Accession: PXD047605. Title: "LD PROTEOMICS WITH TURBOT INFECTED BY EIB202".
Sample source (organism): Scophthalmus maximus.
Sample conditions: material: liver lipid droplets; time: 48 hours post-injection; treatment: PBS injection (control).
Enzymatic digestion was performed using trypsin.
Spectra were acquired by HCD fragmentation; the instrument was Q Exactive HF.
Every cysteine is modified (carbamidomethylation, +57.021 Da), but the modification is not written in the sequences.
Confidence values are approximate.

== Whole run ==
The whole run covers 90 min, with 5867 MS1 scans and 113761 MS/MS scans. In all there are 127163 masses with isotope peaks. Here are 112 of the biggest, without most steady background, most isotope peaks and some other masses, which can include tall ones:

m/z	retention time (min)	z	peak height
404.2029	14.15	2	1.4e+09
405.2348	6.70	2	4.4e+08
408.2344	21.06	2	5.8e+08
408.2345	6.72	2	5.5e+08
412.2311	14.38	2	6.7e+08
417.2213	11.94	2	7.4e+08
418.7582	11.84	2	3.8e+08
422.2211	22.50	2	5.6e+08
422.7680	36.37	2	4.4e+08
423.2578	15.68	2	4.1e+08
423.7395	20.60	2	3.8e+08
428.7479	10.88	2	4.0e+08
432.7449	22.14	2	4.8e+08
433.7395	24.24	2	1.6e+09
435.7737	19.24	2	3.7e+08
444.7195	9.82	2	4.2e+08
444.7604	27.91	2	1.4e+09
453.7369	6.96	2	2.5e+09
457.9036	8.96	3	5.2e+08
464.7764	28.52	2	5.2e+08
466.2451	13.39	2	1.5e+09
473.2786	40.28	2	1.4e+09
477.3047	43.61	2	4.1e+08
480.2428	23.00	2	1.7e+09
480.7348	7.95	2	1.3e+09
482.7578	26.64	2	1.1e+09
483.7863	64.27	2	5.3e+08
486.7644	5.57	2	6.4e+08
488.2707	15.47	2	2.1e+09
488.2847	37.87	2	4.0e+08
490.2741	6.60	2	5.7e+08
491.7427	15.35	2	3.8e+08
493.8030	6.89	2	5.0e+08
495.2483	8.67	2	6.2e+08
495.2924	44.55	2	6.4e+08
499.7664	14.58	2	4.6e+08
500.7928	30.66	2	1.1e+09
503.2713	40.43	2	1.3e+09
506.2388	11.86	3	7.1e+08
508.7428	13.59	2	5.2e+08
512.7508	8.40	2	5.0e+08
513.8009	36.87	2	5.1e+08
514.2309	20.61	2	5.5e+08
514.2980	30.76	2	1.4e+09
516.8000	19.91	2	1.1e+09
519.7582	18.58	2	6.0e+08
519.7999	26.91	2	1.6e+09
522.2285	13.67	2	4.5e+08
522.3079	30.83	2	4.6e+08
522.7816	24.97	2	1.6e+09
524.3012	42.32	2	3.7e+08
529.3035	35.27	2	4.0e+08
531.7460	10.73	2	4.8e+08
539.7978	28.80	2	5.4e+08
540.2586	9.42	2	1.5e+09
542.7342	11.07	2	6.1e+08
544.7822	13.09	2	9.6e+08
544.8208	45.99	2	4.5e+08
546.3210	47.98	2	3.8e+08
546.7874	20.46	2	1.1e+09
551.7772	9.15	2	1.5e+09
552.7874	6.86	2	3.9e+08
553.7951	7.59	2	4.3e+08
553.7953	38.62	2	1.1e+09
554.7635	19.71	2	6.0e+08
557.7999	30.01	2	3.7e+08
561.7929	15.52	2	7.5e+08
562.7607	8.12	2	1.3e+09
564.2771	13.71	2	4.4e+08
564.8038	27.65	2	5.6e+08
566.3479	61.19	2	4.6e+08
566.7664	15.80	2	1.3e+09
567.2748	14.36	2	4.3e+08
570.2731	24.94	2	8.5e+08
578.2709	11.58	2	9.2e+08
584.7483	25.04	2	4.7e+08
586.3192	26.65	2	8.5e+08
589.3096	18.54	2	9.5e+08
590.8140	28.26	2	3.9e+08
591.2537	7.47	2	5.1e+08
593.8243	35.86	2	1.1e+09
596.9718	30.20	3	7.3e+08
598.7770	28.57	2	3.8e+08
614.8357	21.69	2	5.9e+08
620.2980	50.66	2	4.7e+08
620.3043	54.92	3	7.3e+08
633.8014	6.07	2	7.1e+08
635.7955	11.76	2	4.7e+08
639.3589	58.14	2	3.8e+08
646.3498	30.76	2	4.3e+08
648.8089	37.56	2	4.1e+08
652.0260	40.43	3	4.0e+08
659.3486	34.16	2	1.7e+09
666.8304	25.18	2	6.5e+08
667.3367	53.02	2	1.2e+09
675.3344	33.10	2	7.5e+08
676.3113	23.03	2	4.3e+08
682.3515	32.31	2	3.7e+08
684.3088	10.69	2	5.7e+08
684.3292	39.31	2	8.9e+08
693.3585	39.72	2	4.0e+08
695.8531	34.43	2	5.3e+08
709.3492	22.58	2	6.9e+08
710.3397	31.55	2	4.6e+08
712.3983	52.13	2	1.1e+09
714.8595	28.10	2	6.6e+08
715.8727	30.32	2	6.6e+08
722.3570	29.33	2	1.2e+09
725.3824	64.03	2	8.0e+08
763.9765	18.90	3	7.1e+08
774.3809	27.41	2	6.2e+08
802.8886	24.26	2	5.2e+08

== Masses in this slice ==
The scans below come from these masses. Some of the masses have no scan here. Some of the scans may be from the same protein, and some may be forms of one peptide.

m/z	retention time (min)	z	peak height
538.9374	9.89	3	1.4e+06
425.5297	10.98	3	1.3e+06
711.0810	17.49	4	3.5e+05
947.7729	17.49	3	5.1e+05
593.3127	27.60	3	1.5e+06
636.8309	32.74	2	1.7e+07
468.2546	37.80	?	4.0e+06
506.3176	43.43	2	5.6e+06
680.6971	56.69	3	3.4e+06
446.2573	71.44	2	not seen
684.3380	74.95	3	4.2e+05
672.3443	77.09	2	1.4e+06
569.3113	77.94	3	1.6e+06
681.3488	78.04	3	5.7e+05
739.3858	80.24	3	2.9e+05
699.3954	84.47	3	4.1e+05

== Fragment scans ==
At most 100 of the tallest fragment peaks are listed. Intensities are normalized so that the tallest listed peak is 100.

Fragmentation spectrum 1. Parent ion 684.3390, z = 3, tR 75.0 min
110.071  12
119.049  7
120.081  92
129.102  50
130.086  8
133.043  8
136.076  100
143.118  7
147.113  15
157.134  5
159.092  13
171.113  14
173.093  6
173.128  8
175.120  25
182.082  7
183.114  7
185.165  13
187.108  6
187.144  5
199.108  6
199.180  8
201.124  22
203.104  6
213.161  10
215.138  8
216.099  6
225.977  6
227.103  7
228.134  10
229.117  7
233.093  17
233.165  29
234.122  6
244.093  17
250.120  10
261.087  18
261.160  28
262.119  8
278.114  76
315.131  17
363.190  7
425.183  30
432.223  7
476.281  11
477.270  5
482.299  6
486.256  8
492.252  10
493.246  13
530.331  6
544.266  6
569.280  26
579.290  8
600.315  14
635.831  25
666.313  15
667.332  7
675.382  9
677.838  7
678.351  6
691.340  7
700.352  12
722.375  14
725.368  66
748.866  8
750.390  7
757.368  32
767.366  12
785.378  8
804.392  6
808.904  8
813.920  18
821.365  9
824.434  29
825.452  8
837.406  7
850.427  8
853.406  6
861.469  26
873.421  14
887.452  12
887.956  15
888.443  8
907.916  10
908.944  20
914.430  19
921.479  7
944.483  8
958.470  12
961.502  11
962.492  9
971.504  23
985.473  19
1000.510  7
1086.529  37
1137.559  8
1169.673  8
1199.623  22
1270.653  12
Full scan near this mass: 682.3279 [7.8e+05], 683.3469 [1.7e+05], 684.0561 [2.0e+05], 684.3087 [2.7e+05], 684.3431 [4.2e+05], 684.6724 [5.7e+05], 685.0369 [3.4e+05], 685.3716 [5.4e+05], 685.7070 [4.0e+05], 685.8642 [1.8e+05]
What each peak is: 175.120 (y1 +R) | 432.223 (y3 +QE) | 569.280 (y4 +H) | 725.368 (y6 +GV) | 363.190 (y6²⁺) | 824.434 (y7 +V) | 971.504 (y8 +F) | 486.256 (y8²⁺) | 1086.529 (y9 +D) | 1199.623 (y10 +L) | 600.315 (y10²⁺) | 1270.653 (y11 +A) | 635.831 (y11²⁺) | 700.352 (y12²⁺ +E) | 757.368 (y13²⁺ +N) | 813.920 (y14²⁺ +I) | 887.452 (y15²⁺ +F) | 944.483 (y16²⁺ +N) | 278.114 (b2 +YN) | 425.183 (b3 +F) | 691.340 (y12-H2O²⁺) | 748.866 (y13-NH3²⁺) | 261.087 (b2-NH3) | 250.120 (a2) | 201.124 (int LD-CO) | 216.099 (int NE-CO) | 228.134 (int IN) | 229.117 (int LD) | 233.165 (int FI-CO) | 234.122 (int NF-CO) | 244.093 (int NE) | 261.160 (int FI) | 262.119 (int NF) | 315.131 (int NEA) | 110.071 (imm(H)) | 120.081 (imm(F)) | 136.076 (imm(Y)) | 887.956 (y15²⁺ 13C)
Interpretation: YNFINEALDFVGVHQER [0.99]

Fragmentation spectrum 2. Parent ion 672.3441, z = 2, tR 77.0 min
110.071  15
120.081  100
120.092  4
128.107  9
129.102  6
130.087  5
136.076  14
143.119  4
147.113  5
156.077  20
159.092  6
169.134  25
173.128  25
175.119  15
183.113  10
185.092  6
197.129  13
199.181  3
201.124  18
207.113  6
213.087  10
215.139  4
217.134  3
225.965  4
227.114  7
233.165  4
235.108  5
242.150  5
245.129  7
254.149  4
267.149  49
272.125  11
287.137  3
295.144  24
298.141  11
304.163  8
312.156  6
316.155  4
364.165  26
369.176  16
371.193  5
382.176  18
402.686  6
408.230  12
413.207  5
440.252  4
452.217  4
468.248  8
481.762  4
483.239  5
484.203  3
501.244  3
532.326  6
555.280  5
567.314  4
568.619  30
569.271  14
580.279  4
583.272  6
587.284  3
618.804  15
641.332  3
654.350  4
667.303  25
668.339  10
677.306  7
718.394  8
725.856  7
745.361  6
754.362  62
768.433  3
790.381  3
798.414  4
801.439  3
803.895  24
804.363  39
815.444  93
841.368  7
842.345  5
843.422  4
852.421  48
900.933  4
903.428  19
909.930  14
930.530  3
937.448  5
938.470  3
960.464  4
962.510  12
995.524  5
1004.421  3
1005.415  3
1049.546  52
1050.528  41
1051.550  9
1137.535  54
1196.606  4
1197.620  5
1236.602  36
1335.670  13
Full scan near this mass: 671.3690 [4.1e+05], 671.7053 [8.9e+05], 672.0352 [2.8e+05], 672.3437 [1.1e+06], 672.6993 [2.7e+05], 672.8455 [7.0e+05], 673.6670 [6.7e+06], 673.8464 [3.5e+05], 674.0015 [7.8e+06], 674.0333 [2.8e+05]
What each peak is: 175.119 (y1 +R) | 532.326 (y4 +LLM) | 718.394 (y6 +GE) | 815.444 (y7 +P) | 408.230 (y7²⁺) | 962.510 (y8 +F) | 481.762 (y8²⁺) | 1049.546 (y9 +S) | 1196.606 (y10 +F) | 295.144 (b2 +FF) | 382.176 (b3 +S) | 798.414 (y7-NH3) | 364.165 (b3-H2O) | 267.149 (a2) | 641.332 (int PGELLM) | 120.081 (imm(F)) | 1197.620 (y10 13C)
Interpretation: FFSFPGELLMR [0.99]

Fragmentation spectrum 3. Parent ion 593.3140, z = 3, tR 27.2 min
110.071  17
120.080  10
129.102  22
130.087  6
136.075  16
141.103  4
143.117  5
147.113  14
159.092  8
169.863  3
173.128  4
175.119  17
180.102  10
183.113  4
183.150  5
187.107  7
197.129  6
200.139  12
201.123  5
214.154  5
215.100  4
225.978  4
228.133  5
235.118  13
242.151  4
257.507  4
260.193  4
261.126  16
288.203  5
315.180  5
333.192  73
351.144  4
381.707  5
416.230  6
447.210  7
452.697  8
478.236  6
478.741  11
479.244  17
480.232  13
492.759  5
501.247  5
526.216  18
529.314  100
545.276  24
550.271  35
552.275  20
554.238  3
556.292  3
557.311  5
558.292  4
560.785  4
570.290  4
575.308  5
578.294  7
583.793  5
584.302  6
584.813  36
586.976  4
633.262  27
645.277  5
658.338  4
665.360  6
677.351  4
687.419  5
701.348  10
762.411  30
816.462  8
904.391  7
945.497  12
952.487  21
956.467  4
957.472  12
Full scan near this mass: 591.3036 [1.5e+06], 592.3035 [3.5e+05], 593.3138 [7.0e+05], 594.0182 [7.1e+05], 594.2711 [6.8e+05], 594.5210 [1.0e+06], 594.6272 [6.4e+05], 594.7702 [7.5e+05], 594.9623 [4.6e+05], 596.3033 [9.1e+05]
What each peak is: nothing assigned
Interpretation: unassigned

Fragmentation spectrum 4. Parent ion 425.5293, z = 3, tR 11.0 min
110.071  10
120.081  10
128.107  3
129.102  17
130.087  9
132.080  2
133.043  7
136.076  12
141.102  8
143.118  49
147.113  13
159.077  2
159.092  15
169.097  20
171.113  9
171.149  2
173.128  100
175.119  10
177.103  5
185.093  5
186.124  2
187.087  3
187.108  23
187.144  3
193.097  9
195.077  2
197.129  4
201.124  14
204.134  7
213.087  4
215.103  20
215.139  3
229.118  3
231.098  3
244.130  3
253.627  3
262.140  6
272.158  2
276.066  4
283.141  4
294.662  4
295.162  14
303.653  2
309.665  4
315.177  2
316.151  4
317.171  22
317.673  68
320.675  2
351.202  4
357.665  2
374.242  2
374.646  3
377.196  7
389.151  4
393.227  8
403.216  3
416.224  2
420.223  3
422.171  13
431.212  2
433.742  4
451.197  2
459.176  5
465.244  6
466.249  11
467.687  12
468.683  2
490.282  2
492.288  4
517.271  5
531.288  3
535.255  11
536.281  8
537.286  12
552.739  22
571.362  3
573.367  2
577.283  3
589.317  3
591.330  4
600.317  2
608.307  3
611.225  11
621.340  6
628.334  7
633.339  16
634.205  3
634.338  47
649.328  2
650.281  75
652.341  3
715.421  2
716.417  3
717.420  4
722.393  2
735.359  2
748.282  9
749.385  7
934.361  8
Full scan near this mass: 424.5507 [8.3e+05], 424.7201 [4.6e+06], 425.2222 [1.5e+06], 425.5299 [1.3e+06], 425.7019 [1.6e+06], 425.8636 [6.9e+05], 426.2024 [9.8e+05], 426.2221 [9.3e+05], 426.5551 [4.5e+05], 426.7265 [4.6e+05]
What each peak is: 147.113 (y1 +K) | 451.197 (y4 +GSC) | 611.225 (y5 +C) | 748.282 (y6 +H) | 374.646 (y6²⁺) | 934.361 (y7 +W) | 467.687 (y7²⁺) | 552.739 (y9²⁺ +GI) | 171.113 (b2 +AV) | 129.102 (y1-H2O) | 130.087 (y1-NH3) | 459.176 (y7-NH3²⁺) | 143.118 (a2) | 110.071 (imm(H)) | 133.043 (imm(C(cam))) | 159.092 (imm(W))
Interpretation: AVGIWHCGSCK [0.99]
Another precursor seems to contribute: SIDICDK (2+), giving 201.124 (b2) | 262.140 (y2) | 316.151 (b3) | 422.171 (y3) | 535.255 (y4) | 650.281 (y5)

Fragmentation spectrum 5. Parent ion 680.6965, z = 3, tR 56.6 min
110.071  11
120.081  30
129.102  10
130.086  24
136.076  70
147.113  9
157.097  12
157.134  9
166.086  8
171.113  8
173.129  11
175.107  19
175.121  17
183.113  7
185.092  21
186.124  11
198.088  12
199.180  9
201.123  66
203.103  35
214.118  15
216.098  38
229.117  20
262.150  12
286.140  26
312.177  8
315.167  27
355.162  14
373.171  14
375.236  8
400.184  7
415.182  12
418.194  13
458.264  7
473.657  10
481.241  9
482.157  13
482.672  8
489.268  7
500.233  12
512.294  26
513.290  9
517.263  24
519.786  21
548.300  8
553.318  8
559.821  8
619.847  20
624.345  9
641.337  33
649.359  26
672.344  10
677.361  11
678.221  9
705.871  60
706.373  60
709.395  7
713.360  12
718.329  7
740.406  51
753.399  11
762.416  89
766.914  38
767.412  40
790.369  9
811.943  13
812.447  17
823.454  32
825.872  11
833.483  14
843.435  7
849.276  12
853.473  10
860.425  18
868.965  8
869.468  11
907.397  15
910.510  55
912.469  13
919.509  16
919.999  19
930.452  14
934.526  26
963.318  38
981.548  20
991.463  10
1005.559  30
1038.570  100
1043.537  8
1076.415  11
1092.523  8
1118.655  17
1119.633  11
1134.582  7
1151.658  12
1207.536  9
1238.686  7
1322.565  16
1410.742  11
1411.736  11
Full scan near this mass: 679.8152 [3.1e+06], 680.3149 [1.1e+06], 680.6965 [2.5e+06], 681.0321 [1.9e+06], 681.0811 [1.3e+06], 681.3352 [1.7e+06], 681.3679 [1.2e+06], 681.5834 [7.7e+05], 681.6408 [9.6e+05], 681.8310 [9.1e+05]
What each peak is: 175.121 (y1 +R) | 262.150 (y2 +S) | 375.236 (y3 +L) | 512.294 (y4 +H) | 641.337 (y5 +E) | 740.406 (y6 +V) | 910.510 (y8 +GI) | 981.548 (y9 +A) | 1038.570 (y10 +G) | 519.786 (y10²⁺) | 1151.658 (y11 +I) | 1238.686 (y12 +S) | 619.847 (y12²⁺) | 677.361 (y13²⁺ +D) | 1410.742 (y14 +G) | 705.871 (y14²⁺) | 762.416 (y15²⁺ +L) | 811.943 (y16²⁺ +V) | 868.965 (y17²⁺ +N) | 203.103 (b2 +TT) | 418.194 (b4 +TN) | 517.263 (b5 +V) | 185.092 (b2-H2O) | 286.140 (b3-H2O) | 400.184 (b4-H2O) | 500.233 (b5-NH3) | 175.107 (a2) | 489.268 (a5) | 171.113 (int LG) | 173.129 (int SI-CO) | 183.113 (int SI-H2O) | 186.124 (int NV-CO) | 198.088 (int TN-H2O) | 201.123 (int SI) | 214.118 (int NV) | 216.098 (int TN) | 315.167 (int TNV) | 373.171 (int LGDS) | 110.071 (imm(H)) | 706.373 (y14²⁺ 13C) | 812.447 (y16²⁺ 13C) | 869.468 (y17²⁺ 13C) | 1411.736 (y14 13C)
Interpretation: TTTNVLGDSIGAGIVEHLSR [0.95]
Another precursor seems to contribute: DIYGSALDDTMFCAGHLR (3+), giving 229.117 (b2) | 553.318 (y5) | 860.425 (y7) | 991.463 (y8) | 1207.536 (y10) | 1322.565 (y11)

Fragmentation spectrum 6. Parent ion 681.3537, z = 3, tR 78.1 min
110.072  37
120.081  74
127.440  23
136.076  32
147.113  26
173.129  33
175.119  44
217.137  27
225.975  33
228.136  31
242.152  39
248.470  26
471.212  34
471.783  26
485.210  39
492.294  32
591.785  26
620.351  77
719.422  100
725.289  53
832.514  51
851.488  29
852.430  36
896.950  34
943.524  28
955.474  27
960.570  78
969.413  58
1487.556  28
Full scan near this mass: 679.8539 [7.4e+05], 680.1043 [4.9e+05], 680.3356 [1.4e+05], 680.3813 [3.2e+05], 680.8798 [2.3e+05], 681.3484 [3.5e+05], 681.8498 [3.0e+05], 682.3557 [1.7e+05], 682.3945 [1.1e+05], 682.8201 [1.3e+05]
What each peak is: 175.119 (y1 +R) | 492.294 (y4 +AFV) | 620.351 (y5 +Q) | 719.422 (y6 +V) | 832.514 (y7 +L) | 960.570 (y8 +Q) | 725.289 (b7) | 969.413 (b9 +PF) | 485.210 (b9²⁺) | 228.136 (int VQ) | 242.152 (int IQ) | 110.072 (imm(H)) | 120.081 (imm(F))
Interpretation: GSHEGQEPFIQLVQAFVR [0.90]

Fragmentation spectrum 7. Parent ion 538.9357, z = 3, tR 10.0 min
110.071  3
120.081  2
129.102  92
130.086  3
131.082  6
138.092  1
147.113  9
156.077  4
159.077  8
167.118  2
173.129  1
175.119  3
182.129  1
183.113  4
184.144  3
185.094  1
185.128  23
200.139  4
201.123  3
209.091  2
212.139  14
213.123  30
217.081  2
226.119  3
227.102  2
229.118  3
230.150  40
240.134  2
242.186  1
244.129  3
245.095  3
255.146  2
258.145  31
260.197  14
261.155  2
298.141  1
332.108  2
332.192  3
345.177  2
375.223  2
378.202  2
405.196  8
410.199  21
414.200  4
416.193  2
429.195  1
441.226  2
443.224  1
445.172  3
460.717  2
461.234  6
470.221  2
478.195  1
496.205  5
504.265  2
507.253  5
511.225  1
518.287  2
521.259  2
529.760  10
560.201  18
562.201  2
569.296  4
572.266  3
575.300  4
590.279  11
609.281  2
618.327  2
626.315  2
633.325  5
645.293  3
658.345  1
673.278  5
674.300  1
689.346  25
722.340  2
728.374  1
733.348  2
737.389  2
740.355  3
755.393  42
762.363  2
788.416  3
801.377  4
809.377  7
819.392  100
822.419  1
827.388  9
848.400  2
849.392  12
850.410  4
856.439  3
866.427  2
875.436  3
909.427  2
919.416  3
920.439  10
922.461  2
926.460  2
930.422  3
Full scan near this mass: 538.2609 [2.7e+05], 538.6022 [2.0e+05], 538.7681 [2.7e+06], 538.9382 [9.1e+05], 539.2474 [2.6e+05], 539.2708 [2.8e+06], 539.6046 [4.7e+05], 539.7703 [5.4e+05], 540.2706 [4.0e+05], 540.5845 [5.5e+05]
What each peak is: 147.113 (y1 +K) | 261.155 (y2 +N) | 131.082 (y2²⁺) | 332.192 (y3 +A) | 461.234 (y4 +E) | 590.279 (y5 +E) | 689.346 (y6 +V) | 345.177 (y6²⁺) | 788.416 (y7 +V) | 875.436 (y8 +S) | 244.129 (b2 +KD) | 470.221 (b4 +PE) | 569.296 (b5 +V) | 626.315 (b6 +G) | 740.355 (b7 +N) | 827.388 (b8 +S) | 414.200 (b8²⁺) | 926.460 (b9 +V) | 129.102 (y1-H2O) | 130.086 (y1-NH3) | 443.224 (y4-H2O) | 572.266 (y5-H2O) | 226.119 (b2-H2O) | 227.102 (b2-NH3) | 609.281 (b6-NH3) | 722.340 (b7-H2O) | 809.377 (b8-H2O) | 405.196 (b8-H2O²⁺) | 909.427 (b9-NH3) | 504.265 (b10-H2O²⁺)
Interpretation: KDPEVGNSVVEEANK [0.99]

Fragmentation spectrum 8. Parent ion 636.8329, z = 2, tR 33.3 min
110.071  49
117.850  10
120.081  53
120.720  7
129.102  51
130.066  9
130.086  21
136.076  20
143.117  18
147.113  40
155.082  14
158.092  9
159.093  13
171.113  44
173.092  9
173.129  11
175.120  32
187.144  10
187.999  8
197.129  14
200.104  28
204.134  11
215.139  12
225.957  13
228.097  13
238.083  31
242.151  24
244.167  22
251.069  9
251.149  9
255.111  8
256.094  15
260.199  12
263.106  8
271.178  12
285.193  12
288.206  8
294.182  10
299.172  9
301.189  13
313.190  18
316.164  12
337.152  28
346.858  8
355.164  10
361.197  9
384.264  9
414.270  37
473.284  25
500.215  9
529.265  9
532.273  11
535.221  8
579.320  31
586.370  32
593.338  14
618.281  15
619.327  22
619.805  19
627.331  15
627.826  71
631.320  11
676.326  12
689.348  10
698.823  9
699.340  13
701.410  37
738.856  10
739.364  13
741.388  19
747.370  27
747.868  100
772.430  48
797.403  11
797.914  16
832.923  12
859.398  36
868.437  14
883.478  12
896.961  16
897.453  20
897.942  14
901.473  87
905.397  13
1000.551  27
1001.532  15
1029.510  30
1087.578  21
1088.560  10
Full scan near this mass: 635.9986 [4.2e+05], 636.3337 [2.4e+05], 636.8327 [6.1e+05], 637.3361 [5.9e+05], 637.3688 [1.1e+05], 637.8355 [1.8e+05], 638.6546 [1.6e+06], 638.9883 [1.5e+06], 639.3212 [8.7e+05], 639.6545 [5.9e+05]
What each peak is: 147.113 (y1 +K) | 244.167 (y2 +P) | 301.189 (y3 +G) | 414.270 (y4 +L) | 741.388 (y7 +PDD) | 579.320 (y10²⁺ +FLR) | 263.106 (b2 +DF) | 859.398 (b7) | 1029.510 (b9 +LG) | 129.102 (y1-H2O) | 130.086 (y1-NH3) | 627.826 (parent-H2O²⁺) | 120.081 (imm(F))
Interpretation: DFLRPDDLGPK [0.99]

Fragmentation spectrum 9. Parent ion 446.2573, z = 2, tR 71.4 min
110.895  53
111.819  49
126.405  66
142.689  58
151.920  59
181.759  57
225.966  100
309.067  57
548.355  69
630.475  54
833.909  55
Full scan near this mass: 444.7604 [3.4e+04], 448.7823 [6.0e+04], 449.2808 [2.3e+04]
What each peak is: 548.355 (y4)
Interpretation: TQNLFIR [0.60]

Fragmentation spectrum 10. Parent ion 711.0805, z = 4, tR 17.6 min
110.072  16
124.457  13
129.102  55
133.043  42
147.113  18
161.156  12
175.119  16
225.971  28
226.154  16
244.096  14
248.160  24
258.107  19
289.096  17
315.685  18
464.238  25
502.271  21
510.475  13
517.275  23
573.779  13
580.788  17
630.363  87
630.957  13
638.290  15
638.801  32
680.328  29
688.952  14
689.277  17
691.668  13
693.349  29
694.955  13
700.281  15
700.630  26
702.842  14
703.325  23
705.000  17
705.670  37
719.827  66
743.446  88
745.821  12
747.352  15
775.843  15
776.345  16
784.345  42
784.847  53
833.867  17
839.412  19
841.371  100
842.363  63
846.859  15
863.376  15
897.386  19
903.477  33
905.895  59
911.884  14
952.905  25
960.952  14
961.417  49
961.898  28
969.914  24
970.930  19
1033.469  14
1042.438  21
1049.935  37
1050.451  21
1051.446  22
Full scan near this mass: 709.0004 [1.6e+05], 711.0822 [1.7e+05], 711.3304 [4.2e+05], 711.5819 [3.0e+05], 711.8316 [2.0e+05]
What each peak is: 147.113 (y1 +K) | 248.160 (y2 +T) | 464.238 (y4 +SE) | 747.352 (y7 +PAD) | 573.779 (y10²⁺ +NER) | 638.290 (y11²⁺ +E) | 719.827 (y12²⁺ +Y) | 784.345 (y13²⁺ +E) | 841.371 (y14²⁺ +N) | 905.895 (y15²⁺ +E) | 1049.935 (y17²⁺ +CQ) | 700.281 (y17³⁺) | 226.154 (b2 +KP) | 517.275 (b4 +YQ) | 630.363 (b5 +L) | 315.685 (b5²⁺) | 743.446 (b6 +I) | 903.477 (b7 +C) | 580.788 (b9²⁺ +QE) | 969.914 (b15²⁺) | 129.102 (y1-H2O) | 775.843 (y13-NH3²⁺) | 897.386 (y15-NH3²⁺) | 961.417 (b15-NH3²⁺) | 258.107 (int QE) | 289.096 (int CQ) | 133.043 (imm(C(cam))) | 776.345 (y13-NH3²⁺ 13C) | 784.847 (y13²⁺ 13C)
Interpretation: KPYQLICQENEYENERPADSETK [0.99]

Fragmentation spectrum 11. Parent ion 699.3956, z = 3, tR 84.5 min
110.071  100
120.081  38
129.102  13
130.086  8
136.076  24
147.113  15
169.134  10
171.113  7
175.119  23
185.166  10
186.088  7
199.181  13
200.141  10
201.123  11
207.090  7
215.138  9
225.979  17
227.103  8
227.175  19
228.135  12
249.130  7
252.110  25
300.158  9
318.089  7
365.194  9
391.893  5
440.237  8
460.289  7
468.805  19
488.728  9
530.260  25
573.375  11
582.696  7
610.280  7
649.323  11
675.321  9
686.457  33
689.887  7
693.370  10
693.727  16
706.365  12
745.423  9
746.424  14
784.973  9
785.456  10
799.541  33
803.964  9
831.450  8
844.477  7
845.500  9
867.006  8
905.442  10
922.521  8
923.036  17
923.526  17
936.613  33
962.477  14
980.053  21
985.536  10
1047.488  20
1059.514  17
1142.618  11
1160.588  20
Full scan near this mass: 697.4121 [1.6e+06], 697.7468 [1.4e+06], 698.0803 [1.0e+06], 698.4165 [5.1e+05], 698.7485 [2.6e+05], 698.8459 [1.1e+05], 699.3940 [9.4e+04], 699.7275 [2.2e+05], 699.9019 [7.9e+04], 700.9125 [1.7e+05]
What each peak is: 175.119 (y1 +R) | 460.289 (y4 +TLA) | 573.375 (y5 +L) | 686.457 (y6 +L) | 799.541 (y7 +L) | 936.613 (y8 +H) | 468.805 (y8²⁺) | 784.973 (y14²⁺) | 923.036 (y16²⁺ +LY) | 980.053 (y17²⁺ +N) | 252.110 (b2 +HN) | 365.194 (b3 +L) | 675.321 (b5 +YF) | 488.728 (b8²⁺ +TEA) | 1047.488 (b9 +A) | 1160.588 (b10 +L) | 649.323 (b11²⁺ +H) | 693.727 (parent-NH3³⁺) | 199.181 (int LL-CO) | 200.141 (int NL-CO) | 215.138 (int LT) | 227.175 (int LL) | 228.135 (int NL) | 110.071 (imm(H)) | 120.081 (imm(F)) | 136.076 (imm(Y))
Interpretation: HNLYFTEAALHLLLTLAR [0.99]

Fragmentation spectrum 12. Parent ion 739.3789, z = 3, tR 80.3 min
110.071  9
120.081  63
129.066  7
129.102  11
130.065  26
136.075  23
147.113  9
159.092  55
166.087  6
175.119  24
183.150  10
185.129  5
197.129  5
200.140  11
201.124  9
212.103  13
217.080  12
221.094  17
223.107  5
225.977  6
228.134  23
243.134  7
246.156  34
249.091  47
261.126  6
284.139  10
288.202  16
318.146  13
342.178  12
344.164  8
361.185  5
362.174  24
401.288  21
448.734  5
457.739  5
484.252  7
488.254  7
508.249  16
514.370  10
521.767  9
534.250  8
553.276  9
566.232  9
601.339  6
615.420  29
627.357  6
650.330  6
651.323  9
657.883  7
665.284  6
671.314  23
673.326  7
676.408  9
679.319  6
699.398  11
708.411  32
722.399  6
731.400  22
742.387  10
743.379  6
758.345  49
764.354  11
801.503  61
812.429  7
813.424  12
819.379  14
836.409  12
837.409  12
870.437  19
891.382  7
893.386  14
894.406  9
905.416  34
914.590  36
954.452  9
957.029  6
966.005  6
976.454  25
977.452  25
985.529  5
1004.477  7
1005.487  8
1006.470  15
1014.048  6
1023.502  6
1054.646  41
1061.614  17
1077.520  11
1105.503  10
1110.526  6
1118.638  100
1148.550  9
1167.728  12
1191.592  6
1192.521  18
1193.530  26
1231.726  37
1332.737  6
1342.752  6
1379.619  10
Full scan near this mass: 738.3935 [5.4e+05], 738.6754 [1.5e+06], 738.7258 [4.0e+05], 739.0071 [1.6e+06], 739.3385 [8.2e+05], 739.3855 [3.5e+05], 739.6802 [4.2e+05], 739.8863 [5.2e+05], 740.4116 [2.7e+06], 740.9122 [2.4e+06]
What each peak is: nothing assigned
Interpretation: no confident match
Some peaks fit a peptide that may have been co-isolated: LNNPNPWWSEAFSYFDAR (3+), giving 175.119 (y1) | 228.134 (b2) | 246.156 (y2) | 342.178 (b3) | 361.185 (y3) | 508.249 (y4) | 553.276 (b5) | 650.330 (b6) | 671.314 (y5) | 758.345 (y6) | 836.409 (b7) | 905.416 (y7) | 976.454 (y8) | 1192.521 (y10)

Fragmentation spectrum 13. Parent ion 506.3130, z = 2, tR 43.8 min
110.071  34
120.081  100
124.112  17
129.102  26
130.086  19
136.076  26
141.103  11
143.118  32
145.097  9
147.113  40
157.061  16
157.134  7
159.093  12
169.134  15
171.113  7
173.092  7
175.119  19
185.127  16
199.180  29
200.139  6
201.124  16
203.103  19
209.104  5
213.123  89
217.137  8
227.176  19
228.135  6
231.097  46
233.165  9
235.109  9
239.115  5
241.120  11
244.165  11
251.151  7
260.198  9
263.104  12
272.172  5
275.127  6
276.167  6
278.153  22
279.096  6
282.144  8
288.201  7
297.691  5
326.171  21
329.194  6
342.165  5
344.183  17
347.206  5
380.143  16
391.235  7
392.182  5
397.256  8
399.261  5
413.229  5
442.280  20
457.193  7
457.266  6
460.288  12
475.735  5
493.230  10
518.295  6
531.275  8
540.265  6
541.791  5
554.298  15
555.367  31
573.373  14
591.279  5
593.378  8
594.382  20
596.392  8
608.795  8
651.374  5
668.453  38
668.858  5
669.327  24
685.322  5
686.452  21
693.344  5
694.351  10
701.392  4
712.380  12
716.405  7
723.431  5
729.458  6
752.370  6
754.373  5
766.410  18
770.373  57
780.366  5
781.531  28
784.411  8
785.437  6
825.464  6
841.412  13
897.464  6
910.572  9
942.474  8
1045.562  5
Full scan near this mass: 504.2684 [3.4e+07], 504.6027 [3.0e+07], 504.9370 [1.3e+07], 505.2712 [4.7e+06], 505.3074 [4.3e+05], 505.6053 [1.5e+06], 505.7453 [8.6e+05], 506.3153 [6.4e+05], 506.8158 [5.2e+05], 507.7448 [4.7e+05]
What each peak is: 147.113 (y1 +K) | 244.165 (y2 +P) | 781.531 (y7) | 910.572 (y8 +E) | 231.097 (b2 +TE) | 344.183 (b3 +L) | 129.102 (y1-H2O) | 130.086 (y1-NH3) | 326.171 (b3-H2O) | 203.103 (a2)
Interpretation: TELAKPKPK [0.70]

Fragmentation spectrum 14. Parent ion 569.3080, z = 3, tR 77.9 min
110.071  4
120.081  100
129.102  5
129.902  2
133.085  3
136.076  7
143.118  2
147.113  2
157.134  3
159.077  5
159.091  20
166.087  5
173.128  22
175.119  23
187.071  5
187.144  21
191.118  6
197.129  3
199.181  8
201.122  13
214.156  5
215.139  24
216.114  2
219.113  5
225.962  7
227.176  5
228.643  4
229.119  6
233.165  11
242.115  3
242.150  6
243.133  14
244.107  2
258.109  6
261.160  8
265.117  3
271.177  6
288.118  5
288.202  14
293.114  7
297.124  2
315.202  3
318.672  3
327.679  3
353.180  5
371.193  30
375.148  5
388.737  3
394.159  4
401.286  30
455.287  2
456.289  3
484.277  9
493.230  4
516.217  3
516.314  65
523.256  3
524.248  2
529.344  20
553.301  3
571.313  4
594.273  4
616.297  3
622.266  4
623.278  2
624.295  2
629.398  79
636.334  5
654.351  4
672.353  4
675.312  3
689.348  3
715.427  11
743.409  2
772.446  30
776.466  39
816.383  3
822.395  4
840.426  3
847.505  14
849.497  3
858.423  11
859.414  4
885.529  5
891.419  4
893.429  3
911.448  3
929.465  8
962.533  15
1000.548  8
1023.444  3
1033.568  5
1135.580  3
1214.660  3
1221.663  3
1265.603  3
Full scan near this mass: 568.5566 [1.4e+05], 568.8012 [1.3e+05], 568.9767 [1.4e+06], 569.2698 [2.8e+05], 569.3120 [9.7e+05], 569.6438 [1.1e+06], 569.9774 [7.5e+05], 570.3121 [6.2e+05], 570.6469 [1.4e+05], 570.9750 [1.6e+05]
What each peak is: 175.119 (y1 +R) | 288.202 (y2 +I) | 401.286 (y3 +L) | 516.314 (y4 +D) | 629.398 (y5 +L) | 315.202 (y5²⁺) | 776.466 (y6 +F) | 388.737 (y6²⁺) | 847.505 (y7 +A) | 962.533 (y8 +D) | 1033.568 (y9 +A) | 1221.663 (y11 +ST) | 243.133 (b2 +IE) | 371.193 (b3 +Q) | 484.277 (b4 +I) | 571.313 (b5 +S) | 672.353 (b6 +T) | 858.423 (b8 +AD) | 929.465 (b9 +A) | 271.177 (y2-NH3) | 353.180 (b3-H2O) | 553.301 (b5-H2O) | 654.351 (b6-H2O) | 911.448 (b9-H2O) | 215.139 (a2) | 159.077 (int AD-CO) | 173.128 (int IS-CO) | 187.071 (int AD) | 191.118 (int AF-CO) | 199.181 (int LI-CO) | 201.122 (int IS) | 214.156 (int QI-CO) | 219.113 (int AF) | 227.176 (int LI) | 229.119 (int LD) | 233.165 (int FL-CO) | 242.150 (int QI) | 258.109 (int EQ) | 261.160 (int FL) | 288.118 (int TAD) | 375.148 (int STAD) | 455.287 (int LDLI) | 120.081 (imm(F))
Interpretation: IEQISTADAFLDLIR via the M+1 peak [0.90]

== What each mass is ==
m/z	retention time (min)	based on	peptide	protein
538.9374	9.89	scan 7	KDPEVGNSVVEEANK	Amino acid transporter (A0A6A4SMZ1)
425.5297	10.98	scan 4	AVGIWHCGSCK	rpl37a
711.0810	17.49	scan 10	KPYQLICQENEYENERPADSETK	Amino acid transporter (A0A6A4SMZ1)
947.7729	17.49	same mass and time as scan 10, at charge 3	KPYQLICQENEYENERPADSETK	Amino acid transporter (A0A6A4SMZ1)
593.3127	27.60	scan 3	unlabelled	-
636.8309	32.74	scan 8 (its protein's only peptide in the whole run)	DFLRPDDLGPK	Putative calpain-9 (A0A2U9BMI8) (rests on one peptide)
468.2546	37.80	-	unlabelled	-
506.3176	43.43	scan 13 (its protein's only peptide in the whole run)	TELAKPKPK (uncertain)	Vav 3 guanine nucleotide exchange factor b (A0A8D3ASS9), if the peptide is right (rests on one peptide)
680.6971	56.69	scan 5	TTTNVLGDSIGAGIVEHLSR	Amino acid transporter (A0A6A4SMZ1)
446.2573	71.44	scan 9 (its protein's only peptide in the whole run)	TQNLFIR (uncertain)	chitin synthase (A0A8D3APD6), if the peptide is right (rests on one peptide)
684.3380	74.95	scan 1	YNFINEALDFVGVHQER	Nucleoporin NUP188 (A0A2U9CG59)
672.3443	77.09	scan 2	FFSFPGELLMR	Amino acid transporter (A0A6A4SMZ1)
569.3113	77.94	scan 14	IEQISTADAFLDLIR via the M+1 peak	Amino acid transporter (A0A6A4SMZ1)
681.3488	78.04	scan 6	GSHEGQEPFIQLVQAFVR	Nucleoporin NUP188 (A0A2U9CG59)
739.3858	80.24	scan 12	unlabelled	-
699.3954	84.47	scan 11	HNLYFTEAALHLLLTLAR	Nucleoporin NUP188 (A0A2U9CG59)

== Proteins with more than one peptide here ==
- Scans 1, 6 and 11: 3 peptides of Nucleoporin NUP188 (SMAX5B_013900, A0A2U9CG59). These scans cover residues 1330-1347, 1418-1434 and 1730-1747 of its 1751 residues.
- Scans 2, 5, 7, 10 and 14: 5 peptides of Amino acid transporter (F2P81_014001, A0A6A4SMZ1). These scans cover residues 152-162, 233-247, 544-563 and 569-606 of its 607 residues.